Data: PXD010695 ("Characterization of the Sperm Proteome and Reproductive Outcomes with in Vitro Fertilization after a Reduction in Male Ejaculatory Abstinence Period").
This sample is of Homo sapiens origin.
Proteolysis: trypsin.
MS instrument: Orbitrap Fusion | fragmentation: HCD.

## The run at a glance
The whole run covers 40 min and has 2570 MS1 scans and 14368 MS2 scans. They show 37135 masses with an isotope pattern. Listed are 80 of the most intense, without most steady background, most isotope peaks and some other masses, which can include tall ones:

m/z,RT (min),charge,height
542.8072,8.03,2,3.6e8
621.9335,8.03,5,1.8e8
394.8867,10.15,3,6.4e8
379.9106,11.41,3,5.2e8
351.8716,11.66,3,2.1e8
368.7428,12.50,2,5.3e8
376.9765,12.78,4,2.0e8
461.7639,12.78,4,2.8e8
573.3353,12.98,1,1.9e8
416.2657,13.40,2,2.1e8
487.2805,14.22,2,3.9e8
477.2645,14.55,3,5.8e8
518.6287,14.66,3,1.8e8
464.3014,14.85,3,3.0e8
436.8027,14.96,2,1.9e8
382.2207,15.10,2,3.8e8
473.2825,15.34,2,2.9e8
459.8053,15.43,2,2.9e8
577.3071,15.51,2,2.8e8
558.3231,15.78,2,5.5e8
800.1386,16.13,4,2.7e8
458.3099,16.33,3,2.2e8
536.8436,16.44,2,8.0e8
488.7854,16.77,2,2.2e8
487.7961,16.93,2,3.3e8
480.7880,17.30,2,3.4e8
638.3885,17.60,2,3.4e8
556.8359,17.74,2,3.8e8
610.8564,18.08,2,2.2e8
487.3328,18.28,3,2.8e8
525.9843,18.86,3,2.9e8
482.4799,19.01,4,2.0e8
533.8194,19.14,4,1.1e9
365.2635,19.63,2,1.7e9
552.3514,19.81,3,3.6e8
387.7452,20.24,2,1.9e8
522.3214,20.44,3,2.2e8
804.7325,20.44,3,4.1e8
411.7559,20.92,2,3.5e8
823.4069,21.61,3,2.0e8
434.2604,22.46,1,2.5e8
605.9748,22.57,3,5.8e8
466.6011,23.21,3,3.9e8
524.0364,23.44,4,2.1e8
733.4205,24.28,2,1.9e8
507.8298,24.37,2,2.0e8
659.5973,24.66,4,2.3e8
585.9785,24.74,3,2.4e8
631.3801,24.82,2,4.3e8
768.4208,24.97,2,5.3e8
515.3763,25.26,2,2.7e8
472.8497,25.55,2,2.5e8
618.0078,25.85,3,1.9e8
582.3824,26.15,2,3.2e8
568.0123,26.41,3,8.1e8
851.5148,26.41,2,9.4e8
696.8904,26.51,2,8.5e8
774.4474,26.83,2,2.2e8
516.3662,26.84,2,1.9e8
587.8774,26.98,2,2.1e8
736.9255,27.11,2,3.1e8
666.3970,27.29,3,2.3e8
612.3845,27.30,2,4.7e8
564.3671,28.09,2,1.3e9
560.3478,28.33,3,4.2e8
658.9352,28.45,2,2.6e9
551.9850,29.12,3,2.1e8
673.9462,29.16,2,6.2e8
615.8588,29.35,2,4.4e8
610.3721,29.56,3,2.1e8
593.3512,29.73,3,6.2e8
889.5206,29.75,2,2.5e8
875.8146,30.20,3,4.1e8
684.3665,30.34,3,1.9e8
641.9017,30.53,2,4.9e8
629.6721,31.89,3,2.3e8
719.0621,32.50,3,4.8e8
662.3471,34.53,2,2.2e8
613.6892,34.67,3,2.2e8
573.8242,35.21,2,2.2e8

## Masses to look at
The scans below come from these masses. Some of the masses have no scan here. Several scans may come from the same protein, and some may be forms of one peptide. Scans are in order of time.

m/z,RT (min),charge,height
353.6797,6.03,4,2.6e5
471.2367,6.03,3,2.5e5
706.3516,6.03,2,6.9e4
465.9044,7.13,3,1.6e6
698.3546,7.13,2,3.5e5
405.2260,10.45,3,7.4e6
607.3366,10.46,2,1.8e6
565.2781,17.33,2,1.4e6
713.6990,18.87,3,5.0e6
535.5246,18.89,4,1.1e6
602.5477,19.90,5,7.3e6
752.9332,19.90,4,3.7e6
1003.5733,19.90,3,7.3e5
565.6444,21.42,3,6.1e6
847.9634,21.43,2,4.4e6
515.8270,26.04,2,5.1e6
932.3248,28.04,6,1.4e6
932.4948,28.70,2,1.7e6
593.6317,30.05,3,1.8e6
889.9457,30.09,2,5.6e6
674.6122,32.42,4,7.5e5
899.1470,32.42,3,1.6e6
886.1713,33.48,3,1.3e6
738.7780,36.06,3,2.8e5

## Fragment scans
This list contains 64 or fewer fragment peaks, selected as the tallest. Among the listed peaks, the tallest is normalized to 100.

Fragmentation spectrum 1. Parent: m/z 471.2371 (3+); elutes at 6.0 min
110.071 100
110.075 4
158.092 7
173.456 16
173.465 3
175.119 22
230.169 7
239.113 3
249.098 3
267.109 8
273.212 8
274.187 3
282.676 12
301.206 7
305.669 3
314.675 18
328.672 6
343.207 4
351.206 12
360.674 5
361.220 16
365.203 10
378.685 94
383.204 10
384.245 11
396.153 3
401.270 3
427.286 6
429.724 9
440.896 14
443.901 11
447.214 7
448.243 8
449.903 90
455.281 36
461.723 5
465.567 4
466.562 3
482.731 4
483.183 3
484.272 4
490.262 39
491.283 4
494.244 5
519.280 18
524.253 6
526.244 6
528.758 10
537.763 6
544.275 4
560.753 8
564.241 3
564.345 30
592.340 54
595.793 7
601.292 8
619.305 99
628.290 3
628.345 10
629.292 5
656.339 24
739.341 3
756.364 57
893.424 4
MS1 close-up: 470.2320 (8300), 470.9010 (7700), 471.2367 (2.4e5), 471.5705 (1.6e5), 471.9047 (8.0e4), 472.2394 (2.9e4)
Shortlist:
1. (+229.16)-AM(+15.99)AHHEESVR (0.99)
Source protein: Rhophilin-2 (RHPN2, Q8IUC4) (or a close relative)
Assignments:
110.071 100 imm H
110.075 4 ?
158.092 7 y1-NH3
173.456 16 ?
173.465 3 ?
175.119 22 y1
230.169 7 cleaved tag
239.113 3 internal-HE-CO
249.098 3 internal-HE-H2O
267.109 8 internal-HE
273.212 8 a1
274.187 3 y2
282.676 12 ?
301.206 7 b1
305.669 3 ?
314.675 18 ?
328.672 6 b4^2+
343.207 4 y3-H2O
351.206 12 ?
360.674 5 ?
361.220 16 y3
365.203 10 ?
378.685 94 y6^2+
383.204 10 ?
384.245 11 b2-CH4SO
396.153 3 internal-HEE
401.270 3 ?
427.286 6 ?
429.724 9 ?
440.896 14 ?
443.901 11 ?
447.214 7 y7^2+
448.243 8 b2
449.903 90 precursor-CH4SO^3+
455.281 36 b3-CH4SO
461.723 5 b6^2+
465.567 4 ?
466.562 3 ?
482.731 4 y8^2+
483.183 3 internal-HEES
484.272 4 ?
490.262 39 y4
491.283 4 a3
494.244 5 ?
519.280 18 b3
524.253 6 ?
526.244 6 b7^2+
528.758 10 ?
537.763 6 ?
544.275 4 ?
560.753 8 b8-H2O^2+
564.241 3 ?
564.345 30 ?
592.340 54 b4-CH4SO
595.793 7 ?
601.292 8 y5-H2O
619.305 99 y5
628.290 3 ?
628.345 10 a4
629.292 5 ?
656.339 24 b4
739.341 3 y6-NH3
756.364 57 y6
893.424 4 y7

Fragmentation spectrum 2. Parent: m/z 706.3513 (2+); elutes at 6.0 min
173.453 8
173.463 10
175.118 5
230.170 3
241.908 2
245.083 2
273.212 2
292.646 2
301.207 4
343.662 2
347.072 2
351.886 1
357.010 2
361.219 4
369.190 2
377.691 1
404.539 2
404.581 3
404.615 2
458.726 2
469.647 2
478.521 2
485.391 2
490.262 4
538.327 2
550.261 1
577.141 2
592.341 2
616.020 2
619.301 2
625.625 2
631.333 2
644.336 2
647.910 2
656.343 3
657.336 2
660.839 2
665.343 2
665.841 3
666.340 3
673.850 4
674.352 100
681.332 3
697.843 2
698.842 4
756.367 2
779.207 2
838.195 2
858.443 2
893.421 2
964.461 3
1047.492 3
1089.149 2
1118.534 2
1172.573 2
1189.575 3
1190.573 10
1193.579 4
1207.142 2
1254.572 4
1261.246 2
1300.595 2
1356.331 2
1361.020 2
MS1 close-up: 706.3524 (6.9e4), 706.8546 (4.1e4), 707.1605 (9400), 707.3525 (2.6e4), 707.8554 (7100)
Same neutral mass as scan 1, at another charge and at about the same time. The peaks in common include that scan's b1, b4, y1, y3, y4, y5, y6 and y7.
Shortlist:
1. (+229.16)-AM(+15.99)AHHEESVR (0.90)
Source protein: Rhophilin-2 (RHPN2, Q8IUC4) (or a close relative)
Assignments:
173.453 8 ?
173.463 10 ?
175.118 5 y1
230.170 3 cleaved tag
241.908 2 ?
245.083 2 ?
273.212 2 a1
292.646 2 ?
301.207 4 b1
343.662 2 ?
347.072 2 ?
351.886 1 ?
357.010 2 ?
361.219 4 y3
369.190 2 ?
377.691 1 ?
404.539 2 ?
404.581 3 ?
404.615 2 ?
458.726 2 ?
469.647 2 ?
478.521 2 ?
485.391 2 ?
490.262 4 y4
538.327 2 ?
550.261 1 ?
577.141 2 ?
592.341 2 b4-CH4SO
616.020 2 ?
619.301 2 y5
625.625 2 ?
631.333 2 ?
644.336 2 ?
647.910 2 ?
656.343 3 b4
657.336 2 ?
660.839 2 ?
665.343 2 ?
665.841 3 ?
666.340 3 ?
673.850 4 ?
674.352 100 precursor-CH4SO^2+
681.332 3 ?
697.843 2 precursor-NH3^2+
698.842 4 ?
756.367 2 y6
779.207 2 ?
838.195 2 ?
858.443 2 b6-CH4SO
893.421 2 y7
964.461 3 y8
1047.492 3 y9-CH4SO
1089.149 2 ?
1118.534 2 ?
1172.573 2 ?
1189.575 3 ?
1190.573 10 ?
1193.579 4 ?
1207.142 2 ?
1254.572 4 ?
1261.246 2 ?
1300.595 2 ?
1356.331 2 ?
1361.020 2 ?

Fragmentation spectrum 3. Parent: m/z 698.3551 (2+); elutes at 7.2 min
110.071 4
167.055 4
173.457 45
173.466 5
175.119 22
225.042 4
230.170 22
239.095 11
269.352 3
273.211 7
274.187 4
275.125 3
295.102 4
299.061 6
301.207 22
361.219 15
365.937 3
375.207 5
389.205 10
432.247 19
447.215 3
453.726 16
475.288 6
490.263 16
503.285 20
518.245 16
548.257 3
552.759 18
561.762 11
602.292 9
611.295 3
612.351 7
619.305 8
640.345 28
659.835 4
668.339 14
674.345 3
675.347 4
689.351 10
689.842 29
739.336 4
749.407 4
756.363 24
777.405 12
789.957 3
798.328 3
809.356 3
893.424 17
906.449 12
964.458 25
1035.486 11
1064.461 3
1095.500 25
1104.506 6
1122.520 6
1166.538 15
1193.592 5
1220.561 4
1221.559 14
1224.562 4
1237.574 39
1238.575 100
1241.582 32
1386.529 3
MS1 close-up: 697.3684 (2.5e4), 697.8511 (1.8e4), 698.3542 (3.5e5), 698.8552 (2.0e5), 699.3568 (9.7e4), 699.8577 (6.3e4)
Against scan 2, this peptide measures about 15.99 Da lighter. The peaks in common include that scan's b1, y1, y3, y4, y5, y6, y7 and y8. Moved by the same mass: that scan's b4 to 640.345.
Shortlist:
1. (+229.16)-AMAHHEESVR (0.99)
Source protein: Rhophilin-2 (RHPN2, Q8IUC4) (or a close relative)
Assignments:
110.071 4 imm H
167.055 4 ?
173.457 45 ?
173.466 5 ?
175.119 22 y1
225.042 4 ?
230.170 22 cleaved tag
239.095 11 ?
269.352 3 ?
273.211 7 a1
274.187 4 y2
275.125 3 internal-HH
295.102 4 ?
299.061 6 ?
301.207 22 b1
361.219 15 y3
365.937 3 ?
375.207 5 ?
389.205 10 b5^2+
432.247 19 b2
447.215 3 y7^2+
453.726 16 b6^2+
475.288 6 a3
490.263 16 y4
503.285 20 b3
518.245 16 b7^2+
548.257 3 y9^2+
552.759 18 b8-H2O^2+
561.762 11 b8^2+
602.292 9 b9-H2O^2+
611.295 3 b9^2+
612.351 7 a4
619.305 8 y5
640.345 28 b4
659.835 4 ?
668.339 14 ?
674.345 3 ?
675.347 4 ?
689.351 10 precursor-H2O^2+
689.842 29 precursor-NH3^2+
739.336 4 y6-NH3
749.407 4 a5
756.363 24 y6
777.405 12 b5
789.957 3 ?
798.328 3 ?
809.356 3 ?
893.424 17 y7
906.449 12 b6
964.458 25 y8
1035.486 11 b7
1064.461 3 ?
1095.500 25 y9
1104.506 6 b8-H2O
1122.520 6 b8
1166.538 15 ?
1193.592 5 ?
1220.561 4 ?
1221.559 14 ?
1224.562 4 ?
1237.574 39 ?
1238.575 100 ?
1241.582 32 ?
1386.529 3 ?

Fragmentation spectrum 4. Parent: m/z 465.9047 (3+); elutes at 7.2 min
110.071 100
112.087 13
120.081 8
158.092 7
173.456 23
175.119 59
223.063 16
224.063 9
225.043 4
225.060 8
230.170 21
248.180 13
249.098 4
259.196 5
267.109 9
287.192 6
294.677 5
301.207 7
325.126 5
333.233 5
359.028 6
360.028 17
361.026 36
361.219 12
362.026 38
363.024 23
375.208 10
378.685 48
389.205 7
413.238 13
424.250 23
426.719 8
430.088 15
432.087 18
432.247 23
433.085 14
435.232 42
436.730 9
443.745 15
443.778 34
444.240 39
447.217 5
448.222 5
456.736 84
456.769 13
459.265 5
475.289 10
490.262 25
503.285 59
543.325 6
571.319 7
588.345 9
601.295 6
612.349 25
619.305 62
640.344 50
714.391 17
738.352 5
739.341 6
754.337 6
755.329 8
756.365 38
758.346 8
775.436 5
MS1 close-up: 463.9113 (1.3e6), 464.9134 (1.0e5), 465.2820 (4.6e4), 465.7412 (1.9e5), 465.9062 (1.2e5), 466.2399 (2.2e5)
The same neutral mass as scan 3, at another charge and at about the same time. Shared peaks include scan 3's b4, b5^2+, y1, y3, y4, y5, y6 and y7^2+.
Shortlist:
1. (+229.16)-AMAHHEESVR (0.99)
Source protein: Rhophilin-2 (RHPN2, Q8IUC4) (or a close relative)
Assignments:
110.071 100 imm H
112.087 13 imm R-NH3
120.081 8 ?
158.092 7 y1-NH3
173.456 23 ?
175.119 59 y1
223.063 16 ?
224.063 9 ?
225.043 4 ?
225.060 8 ?
230.170 21 cleaved tag
248.180 13 ?
249.098 4 internal-HE-H2O
259.196 5 ?
267.109 9 internal-HE
287.192 6 ?
294.677 5 ?
301.207 7 b1
325.126 5 ?
333.233 5 ?
359.028 6 ?
360.028 17 ?
361.026 36 ?
361.219 12 y3
362.026 38 ?
363.024 23 ?
375.208 10 ?
378.685 48 y6^2+
389.205 7 b5^2+
413.238 13 ?
424.250 23 ?
426.719 8 ?
430.088 15 ?
432.087 18 ?
432.247 23 b2
433.085 14 ?
435.232 42 ?
436.730 9 ?
443.745 15 ?
443.778 34 ?
444.240 39 ?
447.217 5 y7^2+
448.222 5 ?
456.736 84 ?
456.769 13 ?
459.265 5 ?
475.289 10 a3
490.262 25 y4
503.285 59 b3
543.325 6 ?
571.319 7 ?
588.345 9 ?
601.295 6 y5-H2O
612.349 25 a4
619.305 62 y5
640.344 50 b4
714.391 17 ?
738.352 5 y6-H2O
739.341 6 y6-NH3
754.337 6 ?
755.329 8 ?
756.365 38 y6
758.346 8 ?
775.436 5 ?

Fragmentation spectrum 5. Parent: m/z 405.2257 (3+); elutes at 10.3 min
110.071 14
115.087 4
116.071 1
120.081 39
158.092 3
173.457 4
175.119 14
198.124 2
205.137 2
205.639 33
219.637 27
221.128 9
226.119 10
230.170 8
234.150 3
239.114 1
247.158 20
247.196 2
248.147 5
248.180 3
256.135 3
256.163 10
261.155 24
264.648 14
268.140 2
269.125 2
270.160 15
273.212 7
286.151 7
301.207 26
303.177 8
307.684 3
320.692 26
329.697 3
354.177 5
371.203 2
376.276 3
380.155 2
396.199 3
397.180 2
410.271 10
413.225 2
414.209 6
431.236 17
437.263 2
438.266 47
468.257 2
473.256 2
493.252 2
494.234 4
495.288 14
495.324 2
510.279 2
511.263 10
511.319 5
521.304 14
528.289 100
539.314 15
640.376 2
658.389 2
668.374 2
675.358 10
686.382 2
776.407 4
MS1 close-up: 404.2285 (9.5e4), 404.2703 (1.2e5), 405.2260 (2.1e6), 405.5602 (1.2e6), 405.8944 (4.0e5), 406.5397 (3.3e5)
Shortlist:
1. (+229.16)-AHTFPQQR (0.99)
Source protein: Testis anion transporter 1 (SLC26A8, Q96RN1)
Assignments:
110.071 14 imm H
115.087 4 ?
116.071 1 ?
120.081 39 imm F
158.092 3 y1-NH3
173.457 4 ?
175.119 14 y1
198.124 2 internal-PQ-CO
205.137 2 ?
205.639 33 ?
219.637 27 b2^2+
221.128 9 ?
226.119 10 internal-PQ
230.170 8 cleaved tag
234.150 3 ?
239.114 1 internal-HT
247.158 20 ?
247.196 2 ?
248.147 5 ?
248.180 3 ?
256.135 3 y4-NH3^2+
256.163 10 ?
261.155 24 b3-H2O^2+
264.648 14 y4^2+
268.140 2 ?
269.125 2 ?
270.160 15 b3^2+
273.212 7 a1
286.151 7 y2-NH3
301.207 26 b1
303.177 8 y2
307.684 3 ?
320.692 26 ?
329.697 3 ?
354.177 5 internal-PQQ
371.203 2 ?
376.276 3 ?
380.155 2 ?
396.199 3 ?
397.180 2 ?
410.271 10 a2
413.225 2 y3-H2O
414.209 6 y3-NH3
431.236 17 y3
437.263 2 ?
438.266 47 b2
468.257 2 ?
473.256 2 ?
493.252 2 ?
494.234 4 ?
495.288 14 ?
495.324 2 ?
510.279 2 y4-H2O
511.263 10 y4-NH3
511.319 5 a3
521.304 14 b3-H2O
528.289 100 y4
539.314 15 b3
640.376 2 ?
658.389 2 a4
668.374 2 b4-H2O
675.358 10 y5
686.382 2 b4
776.407 4 y6

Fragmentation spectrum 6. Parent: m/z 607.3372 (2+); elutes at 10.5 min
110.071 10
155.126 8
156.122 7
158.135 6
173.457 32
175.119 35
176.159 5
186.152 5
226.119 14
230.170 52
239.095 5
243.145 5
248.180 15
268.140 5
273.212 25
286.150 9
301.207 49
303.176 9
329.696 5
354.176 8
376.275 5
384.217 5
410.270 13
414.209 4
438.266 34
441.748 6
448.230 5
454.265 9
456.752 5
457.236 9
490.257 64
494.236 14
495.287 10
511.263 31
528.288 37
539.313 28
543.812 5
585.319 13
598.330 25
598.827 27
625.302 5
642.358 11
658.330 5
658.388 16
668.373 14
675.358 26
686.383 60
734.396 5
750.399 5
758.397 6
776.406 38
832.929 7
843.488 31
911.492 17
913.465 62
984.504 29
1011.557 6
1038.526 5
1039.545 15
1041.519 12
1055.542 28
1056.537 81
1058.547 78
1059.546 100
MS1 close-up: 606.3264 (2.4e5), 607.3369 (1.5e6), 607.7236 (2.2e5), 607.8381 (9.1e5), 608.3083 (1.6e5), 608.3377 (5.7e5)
The same neutral mass as scan 5, in a different charge state and at about the same time. The peaks in common include scan 5's b2, b3, b4, y1, y2, y4, y5 and y6.
Shortlist:
1. (+229.16)-AHTFPQQR (0.99)
Source protein: Testis anion transporter 1 (SLC26A8, Q96RN1)
Assignments:
110.071 10 imm H
155.126 8 ?
156.122 7 ?
158.135 6 ?
173.457 32 ?
175.119 35 y1
176.159 5 ?
186.152 5 ?
226.119 14 internal-PQ
230.170 52 cleaved tag
239.095 5 ?
243.145 5 ?
248.180 15 ?
268.140 5 ?
273.212 25 a1
286.150 9 y2-NH3
301.207 49 b1
303.176 9 y2
329.696 5 ?
354.176 8 internal-PQQ
376.275 5 ?
384.217 5 ?
410.270 13 a2
414.209 4 y3-NH3
438.266 34 b2
441.748 6 ?
448.230 5 y7-H2O^2+
454.265 9 ?
456.752 5 ?
457.236 9 y7^2+
490.257 64 ?
494.236 14 ?
495.287 10 ?
511.263 31 y4-NH3
528.288 37 y4
539.313 28 b3
543.812 5 ?
585.319 13 ?
598.330 25 precursor-H2O^2+
598.827 27 precursor-NH3^2+
625.302 5 ?
642.358 11 ?
658.330 5 y5-NH3
658.388 16 a4
668.373 14 b4-H2O
675.358 26 y5
686.383 60 b4
734.396 5 ?
750.399 5 ?
758.397 6 y6-H2O
776.406 38 y6
832.929 7 ?
843.488 31 ?
911.492 17 b6
913.465 62 y7
984.504 29 ?
1011.557 6 a7
1038.526 5 ?
1039.545 15 b7
1041.519 12 ?
1055.542 28 ?
1056.537 81 ?
1058.547 78 ?
1059.546 100 ?

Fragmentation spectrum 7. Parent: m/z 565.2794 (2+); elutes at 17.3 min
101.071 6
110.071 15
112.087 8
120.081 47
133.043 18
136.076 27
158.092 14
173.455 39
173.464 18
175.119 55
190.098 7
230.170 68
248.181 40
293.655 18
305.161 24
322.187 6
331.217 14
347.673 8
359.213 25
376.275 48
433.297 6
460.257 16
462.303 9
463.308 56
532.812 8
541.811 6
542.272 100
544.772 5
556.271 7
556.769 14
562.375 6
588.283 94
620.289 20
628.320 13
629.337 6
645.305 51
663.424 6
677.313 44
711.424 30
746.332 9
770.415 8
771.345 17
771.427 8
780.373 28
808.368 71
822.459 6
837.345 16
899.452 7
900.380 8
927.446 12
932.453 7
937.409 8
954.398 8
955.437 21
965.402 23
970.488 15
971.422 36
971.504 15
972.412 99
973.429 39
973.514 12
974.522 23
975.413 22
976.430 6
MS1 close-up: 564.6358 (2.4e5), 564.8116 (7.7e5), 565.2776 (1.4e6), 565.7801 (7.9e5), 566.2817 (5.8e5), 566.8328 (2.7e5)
Shortlist:
1. (+229.16)-ENDGYFR (0.98)
Source protein: Rhophilin-2 (RHPN2, Q8IUC4)
Assignments:
101.071 6 ?
110.071 15 ?
112.087 8 imm R-NH3
120.081 47 imm F
133.043 18 ?
136.076 27 imm Y
158.092 14 y1-NH3
173.455 39 ?
173.464 18 ?
175.119 55 y1
190.098 7 ?
230.170 68 cleaved tag
248.181 40 ?
293.655 18 ?
305.161 24 y2-NH3
322.187 6 y2
331.217 14 a1
347.673 8 ?
359.213 25 b1
376.275 48 ?
433.297 6 ?
460.257 16 ?
462.303 9 ?
463.308 56 ?
532.812 8 ?
541.811 6 ?
542.272 100 y4
544.772 5 ?
556.271 7 precursor-H2O^2+
556.769 14 precursor-NH3^2+
562.375 6 ?
588.283 94 b3
620.289 20 ?
628.320 13 ?
629.337 6 ?
645.305 51 b4
663.424 6 ?
677.313 44 ?
711.424 30 ?
746.332 9 ?
770.415 8 ?
771.345 17 y6
771.427 8 ?
780.373 28 a5
808.368 71 b5
822.459 6 ?
837.345 16 ?
899.452 7 ?
900.380 8 ?
927.446 12 a6
932.453 7 ?
937.409 8 ?
954.398 8 ?
955.437 21 b6
965.402 23 ?
970.488 15 ?
971.422 36 ?
971.504 15 ?
972.412 99 ?
973.429 39 ?
973.514 12 ?
974.522 23 ?
975.413 22 ?
976.430 6 ?

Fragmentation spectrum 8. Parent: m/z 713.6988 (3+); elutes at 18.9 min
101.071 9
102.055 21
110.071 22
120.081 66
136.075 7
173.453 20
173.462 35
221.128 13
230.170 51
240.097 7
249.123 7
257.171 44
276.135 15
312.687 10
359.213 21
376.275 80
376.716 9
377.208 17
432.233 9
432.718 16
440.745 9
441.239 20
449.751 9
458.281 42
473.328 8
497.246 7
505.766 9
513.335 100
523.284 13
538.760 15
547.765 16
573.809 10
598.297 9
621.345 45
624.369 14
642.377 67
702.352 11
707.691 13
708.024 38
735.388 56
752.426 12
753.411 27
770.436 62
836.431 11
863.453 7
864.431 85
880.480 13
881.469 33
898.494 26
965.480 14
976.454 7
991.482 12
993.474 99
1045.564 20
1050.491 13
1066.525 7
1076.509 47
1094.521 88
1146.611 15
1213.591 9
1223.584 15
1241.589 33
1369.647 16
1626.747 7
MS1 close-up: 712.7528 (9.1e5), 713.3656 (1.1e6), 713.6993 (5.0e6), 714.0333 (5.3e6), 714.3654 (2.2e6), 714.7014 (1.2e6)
Shortlist:
1. (+229.16)-EVYNEETFQQEHK(+229.16) (0.99)
Source protein: Testis anion transporter 1 (SLC26A8, Q96RN1)
Assignments:
101.071 9 imm Q
102.055 21 imm E
110.071 22 imm H
120.081 66 imm F
136.075 7 imm Y
173.453 20 ?
173.462 35 ?
221.128 13 internal-TF-CO
230.170 51 cleaved tag
240.097 7 ?
249.123 7 internal-TF
257.171 44 y2^2+
276.135 15 internal-FQ
312.687 10 y3-H2O^2+
359.213 21 b1
376.275 80 y1
376.716 9 y4-H2O^2+
377.208 17 y4-NH3^2+
432.233 9 ?
432.718 16 ?
440.745 9 y5-H2O^2+
441.239 20 y5-NH3^2+
449.751 9 y5^2+
458.281 42 b2
473.328 8 ?
497.246 7 ?
505.766 9 ?
513.335 100 y2
523.284 13 y6^2+
538.760 15 ?
547.765 16 ?
573.809 10 y7^2+
598.297 9 ?
621.345 45 b3
624.369 14 y3-H2O
642.377 67 y3
702.352 11 ?
707.691 13 precursor-H2O^3+
708.024 38 precursor-NH3^3+
735.388 56 b4
752.426 12 y4-H2O
753.411 27 y4-NH3
770.436 62 y4
836.431 11 a5
863.453 7 ?
864.431 85 b5
880.480 13 y5-H2O
881.469 33 y5-NH3
898.494 26 y5
965.480 14 a6
976.454 7 b6-NH3
991.482 12 ?
993.474 99 b6
1045.564 20 y6
1050.491 13 ?
1066.525 7 a7
1076.509 47 b7-H2O
1094.521 88 b7
1146.611 15 y7
1213.591 9 a8
1223.584 15 b8-H2O
1241.589 33 b8
1369.647 16 b9
1626.747 7 b11

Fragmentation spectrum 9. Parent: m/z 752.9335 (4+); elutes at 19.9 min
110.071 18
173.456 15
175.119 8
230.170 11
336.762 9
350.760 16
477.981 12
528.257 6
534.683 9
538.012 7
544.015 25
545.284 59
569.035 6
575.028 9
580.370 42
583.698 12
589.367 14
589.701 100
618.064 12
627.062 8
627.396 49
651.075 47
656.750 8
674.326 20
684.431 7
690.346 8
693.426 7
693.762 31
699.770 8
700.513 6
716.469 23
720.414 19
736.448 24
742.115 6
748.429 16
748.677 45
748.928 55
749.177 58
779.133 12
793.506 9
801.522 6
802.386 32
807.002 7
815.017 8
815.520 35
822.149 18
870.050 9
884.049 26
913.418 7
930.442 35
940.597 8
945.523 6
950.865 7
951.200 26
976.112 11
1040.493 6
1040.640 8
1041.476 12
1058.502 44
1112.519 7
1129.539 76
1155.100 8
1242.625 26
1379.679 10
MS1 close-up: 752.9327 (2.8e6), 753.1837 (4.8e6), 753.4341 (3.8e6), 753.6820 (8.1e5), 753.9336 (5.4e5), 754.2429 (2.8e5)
Shortlist:
1. (+229.16)-K(+229.16)LPYK(+229.16)NPTHLAQQQEPWSR (0.99)
Source protein: Cilia- and flagella-associated protein 276 (CFAP276, Q5T5A4)
Assignments:
110.071 18 imm H
173.456 15 ?
175.119 8 y1
230.170 11 cleaved tag
336.762 9 ?
350.760 16 b2^2+
477.981 12 b6^3+
528.257 6 y4-NH3
534.683 9 ?
538.012 7 ?
544.015 25 b8^3+
545.284 59 y4
569.035 6 ?
575.028 9 ?
580.370 42 ?
583.698 12 ?
589.367 14 ?
589.701 100 b9^3+
618.064 12 ?
627.062 8 ?
627.396 49 b10^3+
651.075 47 b11^3+
656.750 8 ?
674.326 20 y5
684.431 7 ?
690.346 8 y11^2+
693.426 7 ?
693.762 31 b12^3+
699.770 8 ?
700.513 6 b2
716.469 23 b6^2+
720.414 19 ?
736.448 24 b13^3+
742.115 6 ?
748.429 16 precursor-H2O^4+
748.677 45 precursor-NH3^4+
748.928 55 precursor-NH3^4+ 13C
749.177 58 precursor-NH3^4+ 13C2
779.133 12 b14^3+
793.506 9 ?
801.522 6 ?
802.386 32 y6
807.002 7 b8-NH3^2+
815.017 8 ?
815.520 35 b8^2+
822.149 18 b15^3+
870.050 9 ?
884.049 26 b9^2+
913.418 7 y7-NH3
930.442 35 y7
940.597 8 b10^2+
945.523 6 ?
950.865 7 ?
951.200 26 ?
976.112 11 b11^2+
1040.493 6 y8-H2O
1040.640 8 ?
1041.476 12 y8-NH3
1058.502 44 y8
1112.519 7 y9-NH3
1129.539 76 y9
1155.100 8 y17^2+
1242.625 26 y10
1379.679 10 y11

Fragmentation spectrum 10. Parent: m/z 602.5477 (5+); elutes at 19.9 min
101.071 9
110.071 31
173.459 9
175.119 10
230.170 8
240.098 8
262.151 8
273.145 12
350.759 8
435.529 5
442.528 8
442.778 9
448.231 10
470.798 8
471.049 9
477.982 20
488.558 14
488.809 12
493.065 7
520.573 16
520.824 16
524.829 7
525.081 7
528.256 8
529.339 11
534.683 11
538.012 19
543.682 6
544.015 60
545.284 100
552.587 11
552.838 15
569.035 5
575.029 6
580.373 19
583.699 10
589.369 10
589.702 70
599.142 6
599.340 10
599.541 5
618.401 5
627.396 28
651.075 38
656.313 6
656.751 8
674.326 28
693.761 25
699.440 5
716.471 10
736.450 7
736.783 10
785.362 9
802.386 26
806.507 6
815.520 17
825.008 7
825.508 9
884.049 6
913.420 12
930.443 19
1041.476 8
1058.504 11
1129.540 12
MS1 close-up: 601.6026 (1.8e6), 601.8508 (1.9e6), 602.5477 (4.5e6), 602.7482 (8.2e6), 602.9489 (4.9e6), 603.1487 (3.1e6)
The same neutral mass as scan 9, at another charge and at about the same time. Shared peaks include that scan's b13^3+, y1, y4, y5, y6, y7, y8 and y9.
Shortlist:
1. (+229.16)-K(+229.16)LPYK(+229.16)NPTHLAQQQEPWSR (0.99)
Source protein: Cilia- and flagella-associated protein 276 (CFAP276, Q5T5A4)
Assignments:
101.071 9 imm Q
110.071 31 imm H
173.459 9 ?
175.119 10 y1
230.170 8 cleaved tag
240.098 8 ?
262.151 8 y2
273.145 12 y4^2+
350.759 8 b2^2+
435.529 5 ?
442.528 8 ?
442.778 9 ?
448.231 10 y3
470.798 8 ?
471.049 9 ?
477.982 20 b6^3+
488.558 14 ?
488.809 12 ?
493.065 7 ?
520.573 16 ?
520.824 16 ?
524.829 7 ?
525.081 7 ?
528.256 8 y4-NH3
529.339 11 ?
534.683 11 ?
538.012 19 ?
543.682 6 ?
544.015 60 b8^3+
545.284 100 y4
552.587 11 ?
552.838 15 ?
569.035 5 ?
575.029 6 ?
580.373 19 ?
583.699 10 ?
589.369 10 ?
589.702 70 b9^3+
599.142 6 precursor-NH3^5+
599.340 10 precursor-NH3^5+ 13C
599.541 5 precursor-NH3^5+ 13C2
618.401 5 ?
627.396 28 b10^3+
651.075 38 b11^3+
656.313 6 y5-H2O
656.751 8 ?
674.326 28 y5
693.761 25 b12^3+
699.440 5 ?
716.471 10 b6^2+
736.450 7 b13^3+
736.783 10 b13^3+ 13C
785.362 9 y6-NH3
802.386 26 y6
806.507 6 b8-H2O^2+
815.520 17 b8^2+
825.008 7 ?
825.508 9 ?
884.049 6 b9^2+
913.420 12 y7-NH3
930.443 19 y7
1041.476 8 y8-NH3
1058.504 11 y8
1129.540 12 y9

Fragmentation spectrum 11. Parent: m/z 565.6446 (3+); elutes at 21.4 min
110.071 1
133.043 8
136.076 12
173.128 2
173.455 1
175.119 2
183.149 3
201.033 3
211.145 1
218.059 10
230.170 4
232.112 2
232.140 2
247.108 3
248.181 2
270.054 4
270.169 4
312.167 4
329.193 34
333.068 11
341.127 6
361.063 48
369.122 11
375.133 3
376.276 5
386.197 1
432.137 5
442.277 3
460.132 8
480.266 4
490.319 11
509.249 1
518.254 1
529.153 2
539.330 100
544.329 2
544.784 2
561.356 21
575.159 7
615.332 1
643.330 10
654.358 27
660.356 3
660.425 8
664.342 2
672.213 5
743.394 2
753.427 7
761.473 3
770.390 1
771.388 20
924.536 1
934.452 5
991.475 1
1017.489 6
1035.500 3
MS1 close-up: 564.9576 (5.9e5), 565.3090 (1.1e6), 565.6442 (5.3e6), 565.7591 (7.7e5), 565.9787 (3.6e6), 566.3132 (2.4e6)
Shortlist:
1. (+229.16)-YSYQYTVANK(+229.16) (0.99)
Source protein: Endoplasmic reticulum-Golgi intermediate compartment protein 1 (ERGIC1, Q969X5)
Assignments:
110.071 1 ?
133.043 8 ?
136.076 12 imm Y
173.128 2 ?
173.455 1 ?
175.119 2 ?
183.149 3 ?
201.033 3 ?
211.145 1 ?
218.059 10 ?
230.170 4 cleaved tag
232.112 2 ?
232.140 2 ?
247.108 3 ?
248.181 2 ?
270.054 4 ?
270.169 4 ?
312.167 4 ?
329.193 34 ?
333.068 11 ?
341.127 6 ?
361.063 48 ?
369.122 11 ?
375.133 3 ?
376.276 5 y1
386.197 1 ?
432.137 5 ?
442.277 3 ?
460.132 8 ?
480.266 4 b2
490.319 11 y2
509.249 1 ?
518.254 1 ?
529.153 2 ?
539.330 100 ?
544.329 2 y3-NH3
544.784 2 ?
561.356 21 y3
575.159 7 ?
615.332 1 a3
643.330 10 b3
654.358 27 ?
660.356 3 ?
660.425 8 y4
664.342 2 ?
672.213 5 ?
743.394 2 a4
753.427 7 ?
761.473 3 y5
770.390 1 ?
771.388 20 b4
924.536 1 y6
934.452 5 b5
991.475 1 ?
1017.489 6 b6-H2O
1035.500 3 b6

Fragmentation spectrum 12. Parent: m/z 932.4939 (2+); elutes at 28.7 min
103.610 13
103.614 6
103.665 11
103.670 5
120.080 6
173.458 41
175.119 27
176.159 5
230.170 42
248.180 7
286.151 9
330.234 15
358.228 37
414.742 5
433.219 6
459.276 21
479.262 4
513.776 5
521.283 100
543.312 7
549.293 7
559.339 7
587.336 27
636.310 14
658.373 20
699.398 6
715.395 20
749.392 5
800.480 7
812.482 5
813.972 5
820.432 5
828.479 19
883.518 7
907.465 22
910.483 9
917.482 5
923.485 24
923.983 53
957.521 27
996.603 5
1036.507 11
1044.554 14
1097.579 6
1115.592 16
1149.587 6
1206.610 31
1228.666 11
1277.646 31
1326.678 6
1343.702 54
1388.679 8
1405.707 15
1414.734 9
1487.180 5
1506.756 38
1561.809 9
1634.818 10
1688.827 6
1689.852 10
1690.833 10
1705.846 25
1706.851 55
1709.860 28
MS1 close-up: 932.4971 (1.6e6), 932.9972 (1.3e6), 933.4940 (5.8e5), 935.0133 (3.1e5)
Shortlist:
1. (+229.16)-QTQAGLESAIDAFQR (0.99)
Source protein: Rhophilin-2 (RHPN2, Q8IUC4)
Assignments:
103.610 13 ?
103.614 6 ?
103.665 11 ?
103.670 5 ?
120.080 6 imm F
173.458 41 ?
175.119 27 y1
176.159 5 ?
230.170 42 cleaved tag
248.180 7 ?
286.151 9 y2-NH3
330.234 15 a1
358.228 37 b1
414.742 5 ?
433.219 6 y3-NH3
459.276 21 b2
479.262 4 ?
513.776 5 ?
521.283 100 y4
543.312 7 ?
549.293 7 ?
559.339 7 a3
587.336 27 b3
636.310 14 y5
658.373 20 b4
699.398 6 ?
715.395 20 b5
749.392 5 y6
800.480 7 a6
812.482 5 ?
813.972 5 ?
820.432 5 y7
828.479 19 b6
883.518 7 ?
907.465 22 y8
910.483 9 ?
917.482 5 ?
923.485 24 precursor-H2O^2+
923.983 53 precursor-NH3^2+
957.521 27 b7
996.603 5 ?
1036.507 11 y9
1044.554 14 b8
1097.579 6 b9-H2O
1115.592 16 b9
1149.587 6 y10
1206.610 31 y11
1228.666 11 b10
1277.646 31 y12
1326.678 6 b11-NH3
1343.702 54 b11
1388.679 8 y13-NH3
1405.707 15 y13
1414.734 9 b12
1487.180 5 ?
1506.756 38 y14
1561.809 9 b13
1634.818 10 ?
1688.827 6 ?
1689.852 10 b14
1690.833 10 ?
1705.846 25 ?
1706.851 55 ?
1709.860 28 ?

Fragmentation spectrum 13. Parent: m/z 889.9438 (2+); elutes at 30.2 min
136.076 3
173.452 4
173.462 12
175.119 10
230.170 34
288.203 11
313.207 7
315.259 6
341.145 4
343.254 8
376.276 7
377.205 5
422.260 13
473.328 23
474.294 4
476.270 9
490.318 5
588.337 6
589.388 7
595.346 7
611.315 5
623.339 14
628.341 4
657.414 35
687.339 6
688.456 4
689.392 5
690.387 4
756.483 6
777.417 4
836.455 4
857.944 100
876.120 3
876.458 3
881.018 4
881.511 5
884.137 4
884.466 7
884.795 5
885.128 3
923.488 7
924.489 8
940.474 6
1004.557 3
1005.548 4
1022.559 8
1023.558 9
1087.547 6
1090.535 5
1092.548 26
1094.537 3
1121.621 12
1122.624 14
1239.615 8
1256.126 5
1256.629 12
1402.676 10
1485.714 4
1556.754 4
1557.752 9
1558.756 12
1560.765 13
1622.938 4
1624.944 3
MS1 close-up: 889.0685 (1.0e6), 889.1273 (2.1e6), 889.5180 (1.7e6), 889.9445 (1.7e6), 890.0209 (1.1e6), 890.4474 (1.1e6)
Shortlist:
1. (+229.16)-M(+15.99)YFPGYFPNELR (0.90)
Source protein: Izumo sperm-egg fusion protein 4 (IZUMO4, Q1ZYL8)
Assignments:
136.076 3 imm Y
173.452 4 ?
173.462 12 ?
175.119 10 y1
230.170 34 cleaved tag
288.203 11 y2
313.207 7 ?
315.259 6 ?
341.145 4 ?
343.254 8 ?
376.276 7 ?
377.205 5 b1
422.260 13 ?
473.328 23 ?
474.294 4 ?
476.270 9 b2-CH4SO
490.318 5 ?
588.337 6 ?
589.388 7 ?
595.346 7 ?
611.315 5 y5-NH3
623.339 14 b3-CH4SO
628.341 4 y5
657.414 35 ?
687.339 6 b3
688.456 4 ?
689.392 5 ?
690.387 4 ?
756.483 6 ?
777.417 4 b5-CH4SO
836.455 4 ?
857.944 100 precursor-CH4SO^2+
876.120 3 ?
876.458 3 ?
881.018 4 ?
881.511 5 ?
884.137 4 ?
884.466 7 ?
884.795 5 ?
885.128 3 ?
923.488 7 ?
924.489 8 ?
940.474 6 b6-CH4SO
1004.557 3 ?
1005.548 4 ?
1022.559 8 ?
1023.558 9 ?
1087.547 6 b7-CH4SO
1090.535 5 ?
1092.548 26 y9
1094.537 3 ?
1121.621 12 ?
1122.624 14 ?
1239.615 8 y10
1256.126 5 ?
1256.629 12 ?
1402.676 10 y11
1485.714 4 ?
1556.754 4 ?
1557.752 9 ?
1558.756 12 ?
1560.765 13 ?
1622.938 4 ?
1624.944 3 ?
Likely interfering peptide: (+229.16)-IMNTFSVVPSPK(+229.16), 2+, precursor 889.52. Ions: 376.276 [y1], 473.328 [y2], 474.294 [b2], 588.337 [b3], 657.414 [y4], 756.483 [y5], 836.455 [b5], 923.488 [b6], 1022.559 [b7], 1121.621 [b8]

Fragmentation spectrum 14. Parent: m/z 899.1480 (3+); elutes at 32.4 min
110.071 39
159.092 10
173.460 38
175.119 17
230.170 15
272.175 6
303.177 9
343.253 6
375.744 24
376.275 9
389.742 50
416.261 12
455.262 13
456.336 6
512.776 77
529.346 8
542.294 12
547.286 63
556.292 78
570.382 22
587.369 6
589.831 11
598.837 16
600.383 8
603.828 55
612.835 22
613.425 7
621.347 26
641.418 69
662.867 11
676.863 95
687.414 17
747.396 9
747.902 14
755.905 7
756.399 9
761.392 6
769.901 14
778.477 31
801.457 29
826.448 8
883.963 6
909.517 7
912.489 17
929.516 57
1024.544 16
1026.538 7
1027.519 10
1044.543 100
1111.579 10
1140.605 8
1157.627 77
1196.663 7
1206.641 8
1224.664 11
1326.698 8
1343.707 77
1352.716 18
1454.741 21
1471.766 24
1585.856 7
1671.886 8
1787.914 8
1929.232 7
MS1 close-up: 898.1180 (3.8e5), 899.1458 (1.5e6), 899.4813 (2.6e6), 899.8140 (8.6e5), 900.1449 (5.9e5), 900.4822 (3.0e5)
Shortlist:
1. (+229.16)-ILNAHMDSLQWIDQNSALLQR (0.99)
Source protein: Nuclear pore glycoprotein p62 (NUP62, P37198)
Assignments:
110.071 39 imm H
159.092 10 imm W
173.460 38 ?
175.119 17 y1
230.170 15 cleaved tag
272.175 6 ?
303.177 9 y2
343.253 6 b1
375.744 24 ?
376.275 9 ?
389.742 50 b5^2+
416.261 12 y3
455.262 13 b6^2+
456.336 6 b2
512.776 77 b7^2+
529.346 8 y4
542.294 12 ?
547.286 63 b8-H2O^2+
556.292 78 b8^2+
570.382 22 b3
587.369 6 ?
589.831 11 ?
598.837 16 ?
600.383 8 y5
603.828 55 b9-H2O^2+
612.835 22 b9^2+
613.425 7 a4
621.347 26 ?
641.418 69 b4
662.867 11 ?
676.863 95 b10^2+
687.414 17 y6
747.396 9 ?
747.902 14 ?
755.905 7 ?
756.399 9 ?
761.392 6 b11-NH3^2+
769.901 14 b11^2+
778.477 31 b5
801.457 29 y7
826.448 8 b12^2+
883.963 6 b13^2+
909.517 7 b6
912.489 17 y8-NH3
929.516 57 y8
1024.544 16 b7
1026.538 7 y9-H2O
1027.519 10 y9-NH3
1044.543 100 y9
1111.579 10 b8
1140.605 8 ?
1157.627 77 y10
1196.663 7 a9
1206.641 8 b9-H2O
1224.664 11 b9
1326.698 8 ?
1343.707 77 y11
1352.716 18 b10
1454.741 21 y12-NH3
1471.766 24 y12
1585.856 7 ?
1671.886 8 y14
1787.914 8 ?
1929.232 7 ?

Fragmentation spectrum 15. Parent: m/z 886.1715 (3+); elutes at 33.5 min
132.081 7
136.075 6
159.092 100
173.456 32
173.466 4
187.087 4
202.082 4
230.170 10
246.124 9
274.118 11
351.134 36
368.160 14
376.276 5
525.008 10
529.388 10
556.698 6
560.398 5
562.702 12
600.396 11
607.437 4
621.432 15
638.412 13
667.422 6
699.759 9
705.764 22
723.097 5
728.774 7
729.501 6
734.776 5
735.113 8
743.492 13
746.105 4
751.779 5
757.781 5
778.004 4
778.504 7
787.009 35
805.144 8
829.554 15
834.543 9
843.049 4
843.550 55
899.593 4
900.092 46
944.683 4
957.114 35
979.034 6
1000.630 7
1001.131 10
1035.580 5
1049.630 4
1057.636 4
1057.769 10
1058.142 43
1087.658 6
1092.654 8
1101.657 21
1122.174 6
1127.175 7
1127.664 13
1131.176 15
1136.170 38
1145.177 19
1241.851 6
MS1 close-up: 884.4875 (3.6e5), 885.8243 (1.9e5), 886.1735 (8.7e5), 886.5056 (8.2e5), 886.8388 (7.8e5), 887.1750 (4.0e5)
Shortlist:
1. (+229.16)-K(+229.16)K(+229.16)LPSPFSLLNSDSSWY (0.99)
Source protein: Rhophilin-2 (RHPN2, Q8IUC4)
Assignments:
132.081 7 ?
136.075 6 imm Y
159.092 100 imm W
173.456 32 ?
173.466 4 ?
187.087 4 ?
202.082 4 internal-NS
230.170 10 cleaved tag
246.124 9 internal-SW-CO
274.118 11 internal-SW
351.134 36 ?
368.160 14 y2
376.276 5 ?
525.008 10 ?
529.388 10 b3^2+
556.698 6 ?
560.398 5 ?
562.702 12 ?
600.396 11 ?
607.437 4 ?
621.432 15 b5^2+
638.412 13 ?
667.422 6 ?
699.759 9 ?
705.764 22 ?
723.097 5 ?
728.774 7 ?
729.501 6 ?
734.776 5 ?
735.113 8 ?
743.492 13 b7^2+
746.105 4 ?
751.779 5 ?
757.781 5 ?
778.004 4 b8-H2O^2+
778.504 7 b8-H2O^2+ 13C
787.009 35 b8^2+
805.144 8 ?
829.554 15 ?
834.543 9 b9-H2O^2+
843.049 4 ?
843.550 55 b9^2+
899.593 4 ?
900.092 46 b10^2+
944.683 4 b2
957.114 35 b11^2+
979.034 6 ?
1000.630 7 b12^2+
1001.131 10 b12^2+ 13C
1035.580 5 ?
1049.630 4 b13-NH3^2+
1057.636 4 ?
1057.769 10 b3
1058.142 43 b13^2+
1087.658 6 ?
1092.654 8 b14-H2O^2+
1101.657 21 b14^2+
1122.174 6 ?
1127.175 7 ?
1127.664 13 ?
1131.176 15 ?
1136.170 38 b15-H2O^2+
1145.177 19 b15^2+
1241.851 6 b5

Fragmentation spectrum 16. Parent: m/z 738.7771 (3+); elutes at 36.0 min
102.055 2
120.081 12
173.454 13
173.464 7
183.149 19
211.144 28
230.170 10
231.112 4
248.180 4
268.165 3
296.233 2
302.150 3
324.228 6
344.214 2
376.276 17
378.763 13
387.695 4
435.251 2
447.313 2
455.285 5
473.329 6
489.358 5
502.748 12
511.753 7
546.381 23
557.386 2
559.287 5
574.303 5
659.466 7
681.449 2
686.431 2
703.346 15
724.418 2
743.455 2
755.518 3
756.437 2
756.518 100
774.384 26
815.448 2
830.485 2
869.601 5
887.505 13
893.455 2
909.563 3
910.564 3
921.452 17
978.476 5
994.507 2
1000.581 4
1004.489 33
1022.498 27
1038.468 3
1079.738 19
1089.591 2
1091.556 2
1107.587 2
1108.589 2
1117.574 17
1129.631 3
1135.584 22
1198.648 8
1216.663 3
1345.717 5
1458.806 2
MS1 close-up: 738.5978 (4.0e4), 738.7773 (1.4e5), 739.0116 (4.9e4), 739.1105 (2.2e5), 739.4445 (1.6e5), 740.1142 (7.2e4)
Shortlist:
1. (+229.16)-NTEEAFTIPLIPLGLK(+229.16) (0.99)
Source protein: Rhophilin-2 (RHPN2, Q8IUC4)
Assignments:
102.055 2 imm E
120.081 12 imm F
173.454 13 ?
173.464 7 ?
183.149 19 internal-IP-CO
211.144 28 internal-IP
230.170 10 cleaved tag
231.112 4 ?
248.180 4 ?
268.165 3 internal-PLG
296.233 2 ?
302.150 3 ?
324.228 6 internal-IPL
344.214 2 b1
376.276 17 y1
378.763 13 y5^2+
387.695 4 ?
435.251 2 ?
447.313 2 ?
455.285 5 ?
473.329 6 ?
489.358 5 y2
502.748 12 ?
511.753 7 ?
546.381 23 y3
557.386 2 ?
559.287 5 ?
574.303 5 b3
659.466 7 y4
681.449 2 ?
686.431 2 ?
703.346 15 b4
724.418 2 ?
743.455 2 ?
755.518 3 ?
756.437 2 ?
756.518 100 y5
774.384 26 b5
815.448 2 ?
830.485 2 ?
869.601 5 y6
887.505 13 ?
893.455 2 a6
909.563 3 ?
910.564 3 ?
921.452 17 b6
978.476 5 ?
994.507 2 a7
1000.581 4 ?
1004.489 33 b7-H2O
1022.498 27 b7
1038.468 3 ?
1079.738 19 y8
1089.591 2 ?
1091.556 2 ?
1107.587 2 a8
1108.589 2 a8 13C
1117.574 17 b8-H2O
1129.631 3 ?
1135.584 22 b8
1198.648 8 ?
1216.663 3 ?
1345.717 5 b10
1458.806 2 b11

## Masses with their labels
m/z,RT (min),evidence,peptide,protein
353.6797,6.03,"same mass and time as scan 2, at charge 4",(+229.16)-AM(+15.99)AHHEESVR,RHPN2 (or a close relative)
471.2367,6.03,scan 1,(+229.16)-AM(+15.99)AHHEESVR,RHPN2 (or a close relative)
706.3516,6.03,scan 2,(+229.16)-AM(+15.99)AHHEESVR,RHPN2 (or a close relative)
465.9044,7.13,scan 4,(+229.16)-AMAHHEESVR,RHPN2 (or a close relative)
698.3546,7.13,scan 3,(+229.16)-AMAHHEESVR,RHPN2 (or a close relative)
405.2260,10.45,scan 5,(+229.16)-AHTFPQQR,SLC26A8
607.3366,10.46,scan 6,(+229.16)-AHTFPQQR,SLC26A8
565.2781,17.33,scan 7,(+229.16)-ENDGYFR,RHPN2
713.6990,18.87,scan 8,(+229.16)-EVYNEETFQQEHK(+229.16),SLC26A8
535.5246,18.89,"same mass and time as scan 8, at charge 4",(+229.16)-EVYNEETFQQEHK(+229.16),SLC26A8
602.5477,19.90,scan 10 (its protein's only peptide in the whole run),(+229.16)-K(+229.16)LPYK(+229.16)NPTHLAQQQEPWSR,CFAP276 (rests on one peptide)
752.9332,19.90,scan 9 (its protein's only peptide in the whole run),(+229.16)-K(+229.16)LPYK(+229.16)NPTHLAQQQEPWSR,CFAP276 (rests on one peptide)
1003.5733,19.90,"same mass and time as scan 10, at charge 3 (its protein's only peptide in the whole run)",(+229.16)-K(+229.16)LPYK(+229.16)NPTHLAQQQEPWSR,CFAP276 (rests on one peptide)
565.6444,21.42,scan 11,(+229.16)-YSYQYTVANK(+229.16),ERGIC1
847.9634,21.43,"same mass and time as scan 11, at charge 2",(+229.16)-YSYQYTVANK(+229.16),ERGIC1
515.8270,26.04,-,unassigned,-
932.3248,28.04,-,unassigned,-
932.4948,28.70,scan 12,(+229.16)-QTQAGLESAIDAFQR,RHPN2
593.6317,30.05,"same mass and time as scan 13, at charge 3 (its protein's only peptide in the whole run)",(+229.16)-M(+15.99)YFPGYFPNELR,IZUMO4 (rests on one peptide)
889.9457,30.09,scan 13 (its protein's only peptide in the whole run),(+229.16)-M(+15.99)YFPGYFPNELR,IZUMO4 (rests on one peptide)
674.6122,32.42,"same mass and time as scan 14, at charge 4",(+229.16)-ILNAHMDSLQWIDQNSALLQR,NUP62
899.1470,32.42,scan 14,(+229.16)-ILNAHMDSLQWIDQNSALLQR,NUP62
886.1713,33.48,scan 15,(+229.16)-K(+229.16)K(+229.16)LPSPFSLLNSDSSWY,RHPN2
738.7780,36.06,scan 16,(+229.16)-NTEEAFTIPLIPLGLK(+229.16),RHPN2

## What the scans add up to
- Scans 1, 2, 3, 4, 7, 12, 15 and 16: 5 peptides of Rhophilin-2 (RHPN2, Q8IUC4). These scans cover residues 16-22, 103-118, 237-251, 416-425 and 670-686 of its 686 residues. 1 of the peptides could also come from a close relative.
- Scans 5, 6 and 8: 2 peptides of Testis anion transporter 1 (SLC26A8, Q96RN1). These scans cover residues 28-40 and 920-927 of its 970 residues.